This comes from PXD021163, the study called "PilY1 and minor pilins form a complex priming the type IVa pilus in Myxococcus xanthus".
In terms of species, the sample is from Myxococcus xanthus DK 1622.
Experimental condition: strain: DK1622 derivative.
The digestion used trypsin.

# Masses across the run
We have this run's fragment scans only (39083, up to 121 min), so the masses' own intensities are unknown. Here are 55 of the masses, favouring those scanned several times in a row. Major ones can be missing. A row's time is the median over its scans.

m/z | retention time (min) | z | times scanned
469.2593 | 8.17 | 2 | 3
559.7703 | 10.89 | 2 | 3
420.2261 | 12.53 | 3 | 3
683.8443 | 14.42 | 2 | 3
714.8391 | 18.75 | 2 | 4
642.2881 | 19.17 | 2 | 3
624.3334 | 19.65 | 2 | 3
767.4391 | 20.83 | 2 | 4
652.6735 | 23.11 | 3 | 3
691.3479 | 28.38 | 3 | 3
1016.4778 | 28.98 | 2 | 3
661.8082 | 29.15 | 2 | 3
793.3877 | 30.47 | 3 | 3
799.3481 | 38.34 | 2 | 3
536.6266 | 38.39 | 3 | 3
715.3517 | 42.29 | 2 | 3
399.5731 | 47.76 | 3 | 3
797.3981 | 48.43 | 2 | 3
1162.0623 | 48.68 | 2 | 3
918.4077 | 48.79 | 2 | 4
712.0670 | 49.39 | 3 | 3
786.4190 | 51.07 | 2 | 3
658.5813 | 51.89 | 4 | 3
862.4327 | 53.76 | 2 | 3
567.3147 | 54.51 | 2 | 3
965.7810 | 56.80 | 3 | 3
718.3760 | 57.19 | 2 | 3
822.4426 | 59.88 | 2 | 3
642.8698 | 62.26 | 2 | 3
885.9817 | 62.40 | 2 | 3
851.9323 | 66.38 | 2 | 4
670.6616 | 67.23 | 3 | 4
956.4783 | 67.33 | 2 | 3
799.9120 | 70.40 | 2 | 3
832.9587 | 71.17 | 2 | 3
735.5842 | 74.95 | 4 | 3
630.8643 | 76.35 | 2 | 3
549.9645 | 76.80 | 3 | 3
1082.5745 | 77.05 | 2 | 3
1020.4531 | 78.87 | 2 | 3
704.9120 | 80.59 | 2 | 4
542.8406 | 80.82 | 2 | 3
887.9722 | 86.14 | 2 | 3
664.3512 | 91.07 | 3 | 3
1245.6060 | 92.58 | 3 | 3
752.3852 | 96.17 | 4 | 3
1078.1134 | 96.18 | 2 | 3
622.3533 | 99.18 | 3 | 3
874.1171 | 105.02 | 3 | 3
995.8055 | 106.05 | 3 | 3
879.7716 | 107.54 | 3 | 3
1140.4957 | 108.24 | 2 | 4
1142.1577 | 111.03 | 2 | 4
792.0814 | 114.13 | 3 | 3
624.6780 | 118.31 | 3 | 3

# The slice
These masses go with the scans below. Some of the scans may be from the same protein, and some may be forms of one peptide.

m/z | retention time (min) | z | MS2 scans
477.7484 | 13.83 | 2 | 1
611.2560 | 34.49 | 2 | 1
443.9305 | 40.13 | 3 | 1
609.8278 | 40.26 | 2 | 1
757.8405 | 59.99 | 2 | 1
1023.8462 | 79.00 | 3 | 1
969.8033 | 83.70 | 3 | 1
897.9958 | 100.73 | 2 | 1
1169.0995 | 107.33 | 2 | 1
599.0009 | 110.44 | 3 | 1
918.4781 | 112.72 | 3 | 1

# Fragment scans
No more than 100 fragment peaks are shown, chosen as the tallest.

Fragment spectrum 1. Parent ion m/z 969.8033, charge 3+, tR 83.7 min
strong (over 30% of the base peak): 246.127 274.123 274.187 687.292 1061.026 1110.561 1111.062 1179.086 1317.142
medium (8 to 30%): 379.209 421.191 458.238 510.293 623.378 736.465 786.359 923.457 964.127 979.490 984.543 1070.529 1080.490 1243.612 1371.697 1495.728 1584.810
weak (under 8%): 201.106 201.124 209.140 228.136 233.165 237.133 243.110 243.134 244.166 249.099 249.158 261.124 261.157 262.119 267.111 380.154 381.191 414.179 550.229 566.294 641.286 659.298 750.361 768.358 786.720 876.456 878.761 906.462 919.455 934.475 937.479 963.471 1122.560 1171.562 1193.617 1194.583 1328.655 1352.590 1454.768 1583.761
What each peak is:
- 274.187: y2
- 566.294: y4
- 923.457: y8
- 1070.529: y9
- 1371.697: y12
- 1583.761: y14
- 979.490: y17 2+
- 1061.026: y18 2+
- 1110.561: y19 2+
- 1179.086: y20 2+
- 1243.612: y21 2+
- 1317.142: y22 2+
- 274.123: b2
- 421.191: b3
- 550.229: b4
- 687.292: b5
- 786.359: b6
- 768.358: b12 2+
- 246.127: a2
- 659.298: a5
- 963.471: precursor-H2O 3+
- 209.140: int(HV-CO)
- 233.165: int(IF-CO)
- 237.133: int(HV)
- 249.099: int(EH-H2O)
- 261.157: int(IF)
- 267.111: int(EH)
- 414.179: int(FEH)
- 1111.062: y19 2+ 13C
Sequence: C(+57.02)IFEHVYFARPDSTLFGSNVYEVR via the M+1 peak, 0.99

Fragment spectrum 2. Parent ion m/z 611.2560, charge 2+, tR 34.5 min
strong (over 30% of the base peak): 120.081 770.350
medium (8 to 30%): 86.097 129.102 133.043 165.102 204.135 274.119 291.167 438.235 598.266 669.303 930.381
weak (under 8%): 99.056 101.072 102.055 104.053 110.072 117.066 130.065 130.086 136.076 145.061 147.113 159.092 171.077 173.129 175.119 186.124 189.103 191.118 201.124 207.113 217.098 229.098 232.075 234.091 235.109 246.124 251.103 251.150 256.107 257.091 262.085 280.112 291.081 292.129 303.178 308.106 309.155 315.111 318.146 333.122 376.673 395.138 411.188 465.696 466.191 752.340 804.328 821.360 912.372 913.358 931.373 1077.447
What each peak is:
- 147.113: y1
- 204.135: y2
- 291.167: y3
- 438.235: y4
- 598.266: y5
- 669.303: y6
- 770.350: y7
- 930.381: y8
- 465.696: y8 2+
- 1077.447: y9
- 145.061: b2
- 292.129: b3
- 129.102: y1-H2O
- 130.086: y1-NH3
- 186.124: y2-H2O
- 752.340: y7-H2O
- 376.673: y7-H2O 2+
- 912.372: y8-H2O
- 913.358: y8-NH3
- 274.119: b3-H2O
- 117.066: a2
- 207.113: int(SF-CO)
- 217.098: int(SF-H2O)
- 232.075: int(AC(+57.02))
- 234.091: int(C(+57.02)T-CO)
- 235.109: int(SF)
- 262.085: int(C(+57.02)T)
- 280.112: int(FC(+57.02)-CO)
- 308.106: int(FC(+57.02))
- 315.111: int(C(+57.02)TA-H2O)
- 333.122: int(C(+57.02)TA)
- 395.138: int(SFC(+57.02))
- 120.081: imm F
- 133.043: imm C(cam)
Sequence: GSFC(+57.02)TAC(+57.02)FSGK, 0.99

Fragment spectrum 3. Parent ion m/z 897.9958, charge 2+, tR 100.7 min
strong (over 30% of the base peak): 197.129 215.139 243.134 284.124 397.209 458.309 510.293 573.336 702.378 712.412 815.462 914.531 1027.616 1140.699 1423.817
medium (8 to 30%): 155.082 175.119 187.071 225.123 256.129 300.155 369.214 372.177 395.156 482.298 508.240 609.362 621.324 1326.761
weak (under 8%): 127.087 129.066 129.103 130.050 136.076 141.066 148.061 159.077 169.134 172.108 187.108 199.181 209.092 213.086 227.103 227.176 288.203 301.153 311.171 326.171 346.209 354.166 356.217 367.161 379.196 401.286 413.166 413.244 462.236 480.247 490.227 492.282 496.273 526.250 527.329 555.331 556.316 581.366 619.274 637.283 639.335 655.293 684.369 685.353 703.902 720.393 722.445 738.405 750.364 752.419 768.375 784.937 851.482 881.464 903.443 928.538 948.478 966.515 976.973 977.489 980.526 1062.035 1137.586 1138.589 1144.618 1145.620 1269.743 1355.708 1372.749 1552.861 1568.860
What each peak is:
- 175.119: y1
- 288.203: y2
- 401.286: y3
- 458.309: y4
- 573.336: y5
- 702.378: y6
- 815.462: y7
- 914.531: y8
- 1027.616: y9
- 1140.699: y10
- 1269.743: y11
- 1326.761: y12
- 1423.817: y13
- 712.412: y13 2+
- 1552.861: y14
- 243.134: b2
- 372.177: b3
- 526.250: b5
- 655.293: b6
- 768.375: b7
- 881.464: b8
- 980.526: b9
- 684.369: y6-H2O
- 685.353: y6-NH3
- 703.902: y13-NH3 2+
- 225.123: b2-H2O
- 354.166: b3-H2O
- 508.240: b5-H2O
- 637.283: b6-H2O
- 750.364: b7-H2O
- 215.139: a2
- 127.087: int(PG-CO)
- 155.082: int(PG)
- 159.077: int(GE-CO)
- 187.071: int(GE)
- 199.181: int(LL-CO)
- 209.092: int(EP-H2O)
- 227.103: int(EP)
- 227.176: int(LL)
- 284.124: int(EPG)
- 300.155: int(GEL)
- 356.217: int(ELL)
- 397.209: int(LEPG)
- 413.166: int(EPGE)
- 510.293: int(PGELL)
- 609.362: int(PGELLV)
Sequence: ELEPGELLVIEN(+0.98)GLLR, 0.99

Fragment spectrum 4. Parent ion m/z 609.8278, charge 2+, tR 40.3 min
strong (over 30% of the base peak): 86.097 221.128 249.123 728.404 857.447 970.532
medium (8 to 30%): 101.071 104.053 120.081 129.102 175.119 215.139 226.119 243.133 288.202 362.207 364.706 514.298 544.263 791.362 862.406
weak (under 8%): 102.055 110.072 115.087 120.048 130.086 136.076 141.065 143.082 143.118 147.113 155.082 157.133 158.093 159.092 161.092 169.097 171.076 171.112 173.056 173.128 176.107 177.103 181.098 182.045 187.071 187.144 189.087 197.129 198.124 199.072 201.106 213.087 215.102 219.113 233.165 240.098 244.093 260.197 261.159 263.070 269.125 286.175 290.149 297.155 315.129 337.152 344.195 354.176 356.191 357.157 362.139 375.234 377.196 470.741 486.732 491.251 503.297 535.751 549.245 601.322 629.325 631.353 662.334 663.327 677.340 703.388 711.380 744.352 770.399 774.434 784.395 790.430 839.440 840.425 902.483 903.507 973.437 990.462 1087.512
What each peak is:
- 175.119: y1
- 288.202: y2
- 375.234: y3
- 503.297: y4
- 631.353: y5
- 728.404: y6
- 364.706: y6 2+
- 857.447: y7
- 970.532: y8
- 249.123: b2
- 362.207: b3
- 491.251: b4
- 158.093: y1-NH3
- 711.380: y6-NH3
- 356.191: y6-NH3 2+
- 839.440: y7-H2O
- 840.425: y7-NH3
- 344.195: b3-H2O
- 221.128: a2
- 198.124: int(PQ-CO)
- 215.139: int(IE-CO)
- 226.119: int(PQ)
- 233.165: int(FI-CO)
- 243.133: int(IE)
- 261.159: int(FI)
- 354.176: int(PQQ)
- 86.097: imm L/I
- 101.071: imm Q
- 102.055: imm E
- 120.081: imm F
Sequence: TFIEPQQSIR, 0.99

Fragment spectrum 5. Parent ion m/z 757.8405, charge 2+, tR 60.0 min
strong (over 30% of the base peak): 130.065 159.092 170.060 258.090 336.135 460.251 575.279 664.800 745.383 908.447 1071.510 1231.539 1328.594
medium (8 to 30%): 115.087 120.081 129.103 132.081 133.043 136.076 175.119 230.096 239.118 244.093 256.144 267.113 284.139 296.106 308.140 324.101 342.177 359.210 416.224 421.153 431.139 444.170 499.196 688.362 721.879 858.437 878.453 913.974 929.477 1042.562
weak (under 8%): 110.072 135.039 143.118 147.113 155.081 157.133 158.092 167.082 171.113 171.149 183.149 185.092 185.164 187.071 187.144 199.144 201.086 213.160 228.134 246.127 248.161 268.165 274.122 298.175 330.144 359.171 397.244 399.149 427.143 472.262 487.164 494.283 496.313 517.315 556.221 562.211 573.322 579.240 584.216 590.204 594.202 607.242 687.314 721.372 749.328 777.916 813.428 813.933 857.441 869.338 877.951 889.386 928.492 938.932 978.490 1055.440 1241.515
What each peak is:
- 175.119: y1
- 460.251: y4
- 575.279: y5
- 688.362: y6
- 745.383: y7
- 908.447: y8
- 1071.510: y9
- 1231.539: y10
- 1328.594: y11
- 664.800: y11 2+
- 284.139: b2
- 444.170: b3
- 158.092: y1-NH3
- 342.177: y3-NH3
- 256.144: a2
- 749.328: precursor-NH3 2+
- 143.118: int(GI-CO)
- 167.082: int(PS-H2O)
- 171.113: int(GI)
- 185.092: int(PS)
- 230.096: int(PC(+57.02)-CO)
- 258.090: int(PC(+57.02))
- 296.106: int(C(+57.02)Y-CO)
- 324.101: int(C(+57.02)Y)
- 421.153: int(PC(+57.02)Y)
- 487.164: int(C(+57.02)YY)
- 584.216: int(PC(+57.02)YY)
- 133.043: imm C(cam)
- 136.076: imm Y
- 159.092: imm W
Sequence: WPC(+57.02)YYGIDTPSR, 0.99

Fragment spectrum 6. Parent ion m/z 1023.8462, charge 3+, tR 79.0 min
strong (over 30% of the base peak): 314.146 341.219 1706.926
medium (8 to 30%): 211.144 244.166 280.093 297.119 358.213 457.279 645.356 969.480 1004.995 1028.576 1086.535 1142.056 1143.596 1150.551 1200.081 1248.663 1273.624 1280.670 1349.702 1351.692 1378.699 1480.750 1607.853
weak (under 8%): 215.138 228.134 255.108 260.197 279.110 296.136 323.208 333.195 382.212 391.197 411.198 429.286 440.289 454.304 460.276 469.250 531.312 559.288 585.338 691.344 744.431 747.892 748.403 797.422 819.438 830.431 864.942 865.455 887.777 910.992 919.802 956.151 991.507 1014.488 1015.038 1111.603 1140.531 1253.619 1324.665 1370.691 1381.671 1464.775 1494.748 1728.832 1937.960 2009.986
What each peak is:
- 260.197: y2
- 460.276: y4
- 531.312: y5
- 645.356: y6
- 744.431: y7
- 1028.576: y10
- 1143.596: y11
- 1280.670: y12
- 1351.692: y13
- 1464.775: y14
- 1937.960: y19
- 969.480: y19 2+
- 1004.995: y20 2+
- 1086.535: y21 2+
- 1150.551: y22 2+
- 1200.081: y23 2+
- 1273.624: y24 2+
- 1378.699: y26 2+
- 314.146: b3
- 411.198: b4
- 1142.056: y22-NH3 2+
- 296.136: b3-H2O
- 297.119: b3-NH3
- 358.213: int(PLF)
- 391.197: int(VQY)
- 457.279: int(PLFV)
- 585.338: int(PLFVQ)
- 748.403: int(PLFVQY)
Sequence: NAQPLFVQYAGGQC(+57.02)AIAHN(+0.98)GNLVNAAELK, 0.98

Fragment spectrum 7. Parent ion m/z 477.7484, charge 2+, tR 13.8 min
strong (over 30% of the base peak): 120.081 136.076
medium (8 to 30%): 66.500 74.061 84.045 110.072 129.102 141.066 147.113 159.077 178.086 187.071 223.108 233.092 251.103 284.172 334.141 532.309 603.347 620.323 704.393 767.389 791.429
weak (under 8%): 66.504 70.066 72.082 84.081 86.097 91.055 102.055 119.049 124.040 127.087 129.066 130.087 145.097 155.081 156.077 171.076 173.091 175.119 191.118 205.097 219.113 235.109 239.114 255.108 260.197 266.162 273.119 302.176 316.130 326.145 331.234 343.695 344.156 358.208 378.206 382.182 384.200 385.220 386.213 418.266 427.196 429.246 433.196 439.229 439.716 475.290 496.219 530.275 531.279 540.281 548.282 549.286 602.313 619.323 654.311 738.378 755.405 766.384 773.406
What each peak is:
- 147.113: y1
- 260.197: y2
- 331.234: y3
- 418.266: y4
- 475.290: y5
- 532.309: y6
- 603.347: y7
- 302.176: y7 2+
- 704.393: y8
- 791.429: y9
- 251.103: b2
- 129.102: y1-H2O
- 130.087: y1-NH3
- 343.695: y8-H2O 2+
- 233.092: b2-H2O
- 334.141: b3-H2O
- 223.108: a2
- 129.066: int(AG)
- 141.066: int(SA-H2O)
- 145.097: int(TA-CO)
- 155.081: int(TA-H2O)
- 159.077: int(SA)
- 173.091: int(TA)
- 273.119: int(AGGS)
- 74.061: imm T
- 84.081: imm K-NH3
- 86.097: imm L/I
- 136.076: imm Y
Sequence: YSTAGGSALK, 0.99
Probably co-isolated: GEFAYTHK/2 at m/z 476.73, with b2 187.071, y2 284.172, y3 385.220, y4 548.282, y5 619.323, y6 766.384

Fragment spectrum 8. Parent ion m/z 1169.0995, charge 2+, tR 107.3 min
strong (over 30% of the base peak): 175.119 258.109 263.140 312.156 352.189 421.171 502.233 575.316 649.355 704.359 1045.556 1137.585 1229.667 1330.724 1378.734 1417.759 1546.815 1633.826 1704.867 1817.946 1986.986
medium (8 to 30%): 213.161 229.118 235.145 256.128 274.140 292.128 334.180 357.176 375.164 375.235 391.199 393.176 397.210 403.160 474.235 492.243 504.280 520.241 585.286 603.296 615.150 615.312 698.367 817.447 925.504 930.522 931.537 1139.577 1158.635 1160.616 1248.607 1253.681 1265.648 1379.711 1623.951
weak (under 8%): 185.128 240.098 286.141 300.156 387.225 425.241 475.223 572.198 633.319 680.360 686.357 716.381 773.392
What each peak is:
- 175.119: y1
- 375.235: y3
- 504.280: y4
- 575.316: y5
- 817.447: y7
- 930.522: y8
- 1045.556: y9
- 1158.635: y10
- 1229.667: y11
- 1330.724: y12
- 1417.759: y13
- 1546.815: y14
- 1704.867: y16
- 1817.946: y17
- 258.109: b3
- 421.171: b4
- 520.241: b5
- 633.319: b6
- 704.359: b7
- 1633.826: b16
- 240.098: b3-H2O
- 403.160: b4-H2O
- 502.233: b5-H2O
- 615.312: b6-H2O
- 686.357: b7-H2O
- 773.392: b8-H2O
- 393.176: a4
- 492.243: a5
- 185.128: int(LA)
- 213.161: int(VL)
- 229.118: int(LD)
- 235.145: int(YV-CO)
- 263.140: int(YV)
- 292.128: int(GAY)
- 300.156: int(ALD)
- 391.199: int(GAYV)
Sequence: EGAYVLASESTALDLIEAETVR, 0.99

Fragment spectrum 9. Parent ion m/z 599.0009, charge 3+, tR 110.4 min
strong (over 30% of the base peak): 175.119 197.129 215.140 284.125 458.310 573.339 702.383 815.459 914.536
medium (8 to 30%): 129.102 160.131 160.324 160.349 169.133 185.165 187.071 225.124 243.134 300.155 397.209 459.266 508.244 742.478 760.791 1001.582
The same neutral mass as scan 3, in a different charge state, but 10 min later. Shared peaks include that scan's b2, y1, y4, y5, y6, y7 and y8.
What each peak is:
- 175.119: y1
- 458.310: y4
- 573.339: y5
- 702.383: y6
- 815.459: y7
- 914.536: y8
- 243.134: b2
- 225.124: b2-H2O
- 508.244: b5-H2O
- 215.140: a2
- 187.071: int(GE)
- 284.125: int(EPG)
- 300.155: int(GEL)
- 397.209: int(LEPG)
Sequence: ELEPGELLVIEN(+0.98)GLLR, 0.90

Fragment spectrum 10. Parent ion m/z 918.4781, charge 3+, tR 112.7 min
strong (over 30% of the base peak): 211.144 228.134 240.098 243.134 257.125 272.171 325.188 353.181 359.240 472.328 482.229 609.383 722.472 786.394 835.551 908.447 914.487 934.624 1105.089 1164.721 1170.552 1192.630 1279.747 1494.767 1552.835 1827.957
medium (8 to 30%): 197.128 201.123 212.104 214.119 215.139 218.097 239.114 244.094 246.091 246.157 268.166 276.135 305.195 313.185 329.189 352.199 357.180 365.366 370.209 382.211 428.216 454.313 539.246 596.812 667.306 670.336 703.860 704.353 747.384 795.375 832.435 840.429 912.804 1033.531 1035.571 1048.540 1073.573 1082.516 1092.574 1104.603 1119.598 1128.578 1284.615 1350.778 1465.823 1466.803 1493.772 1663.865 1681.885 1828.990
What each peak is:
- 246.157: y2
- 359.240: y3
- 472.328: y4
- 609.383: y5
- 305.195: y5 2+
- 722.472: y6
- 835.551: y7
- 934.624: y8
- 1164.721: y10
- 1279.747: y11
- 1350.778: y12
- 1465.823: y13
- 1552.835: y14
- 1827.957: y16
- 914.487: y16 2+
- 1092.574: y20 2+
- 1192.630: y22 2+
- 257.125: b2
- 370.209: b3
- 454.313: y4-H2O
- 1663.865: y15-NH3
- 832.435: y15-NH3 2+
- 239.114: b2-H2O
- 240.098: b2-NH3
- 352.199: b3-H2O
- 353.181: b3-NH3
- 482.229: b4-NH3
- 667.306: b6-H2O
- 795.375: b8-H2O
- 908.447: b9-H2O
- 912.804: precursor-NH3 3+
- 215.139: int(LE-CO)
- 243.134: int(LE)
- 244.094: int(ADG)
- 276.135: int(FQ)
- 357.180: int(DGAI)
Sequence: QQLEADGAIFQSDADTEVILHLLAR, 0.99

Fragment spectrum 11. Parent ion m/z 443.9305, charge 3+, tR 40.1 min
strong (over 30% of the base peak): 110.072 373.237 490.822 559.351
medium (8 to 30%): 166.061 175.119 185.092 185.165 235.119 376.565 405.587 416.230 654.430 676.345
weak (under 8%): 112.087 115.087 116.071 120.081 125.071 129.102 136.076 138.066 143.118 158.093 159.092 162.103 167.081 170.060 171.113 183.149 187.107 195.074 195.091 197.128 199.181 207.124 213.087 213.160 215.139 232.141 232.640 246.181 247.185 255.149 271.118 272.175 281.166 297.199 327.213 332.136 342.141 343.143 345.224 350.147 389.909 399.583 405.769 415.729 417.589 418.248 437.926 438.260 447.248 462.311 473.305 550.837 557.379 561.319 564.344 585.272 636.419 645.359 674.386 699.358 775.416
What each peak is:
- 175.119: y1
- 232.141: y2
- 345.224: y3
- 557.379: y5
- 654.430: y6
- 405.769: y7 2+
- 462.311: y8 2+
- 490.822: y9 2+
- 559.351: y10 2+
- 373.237: y10 3+
- 405.587: y11 3+
- 213.087: b2
- 350.147: b3
- 158.093: y1-NH3
- 327.213: y3-H2O
- 550.837: y10-NH3 2+
- 195.074: b2-H2O
- 332.136: b3-H2O
- 185.092: a2
- 437.926: precursor-H2O 3+
- 143.118: int(GI-CO)
- 171.113: int(GI)
- 185.165: int(LV-CO)
- 207.124: int(PH-CO)
- 213.160: int(LV)
- 235.119: int(PH)
- 110.072: imm H
- 112.087: imm R-NH3
- 438.260: precursor-H2O 3+ 13C
Sequence: DPHGIRPLVLGR, 0.99

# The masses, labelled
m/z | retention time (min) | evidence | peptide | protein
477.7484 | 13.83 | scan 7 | YSTAGGSALK | purF
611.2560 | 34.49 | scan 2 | GSFC(+57.02)TAC(+57.02)FSGK | purF
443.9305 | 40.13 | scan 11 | DPHGIRPLVLGR | purF
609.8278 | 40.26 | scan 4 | TFIEPQQSIR | purF
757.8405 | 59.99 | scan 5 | WPC(+57.02)YYGIDTPSR | purF
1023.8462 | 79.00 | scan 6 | NAQPLFVQYAGGQC(+57.02)AIAHN(+0.98)GNLVNAAELK | purF
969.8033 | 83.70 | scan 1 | C(+57.02)IFEHVYFARPDSTLFGSNVYEVR via the M+1 peak | purF
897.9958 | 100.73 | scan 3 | ELEPGELLVIEN(+0.98)GLLR | purF
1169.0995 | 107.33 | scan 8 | EGAYVLASESTALDLIEAETVR | purF
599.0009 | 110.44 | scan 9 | ELEPGELLVIEN(+0.98)GLLR | purF
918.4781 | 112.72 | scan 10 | QQLEADGAIFQSDADTEVILHLLAR | purF

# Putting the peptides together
- Scans 1, 2, 3, 4, 5, 6, 7, 8, 9, 10 and 11: 10 peptides of Amidophosphoribosyltransferase (purF, Q1DDB0). These scans cover residues 90-153, 189-200, 203-240, 254-277, 331-340, 399-410 and 450-460 of its 478 residues.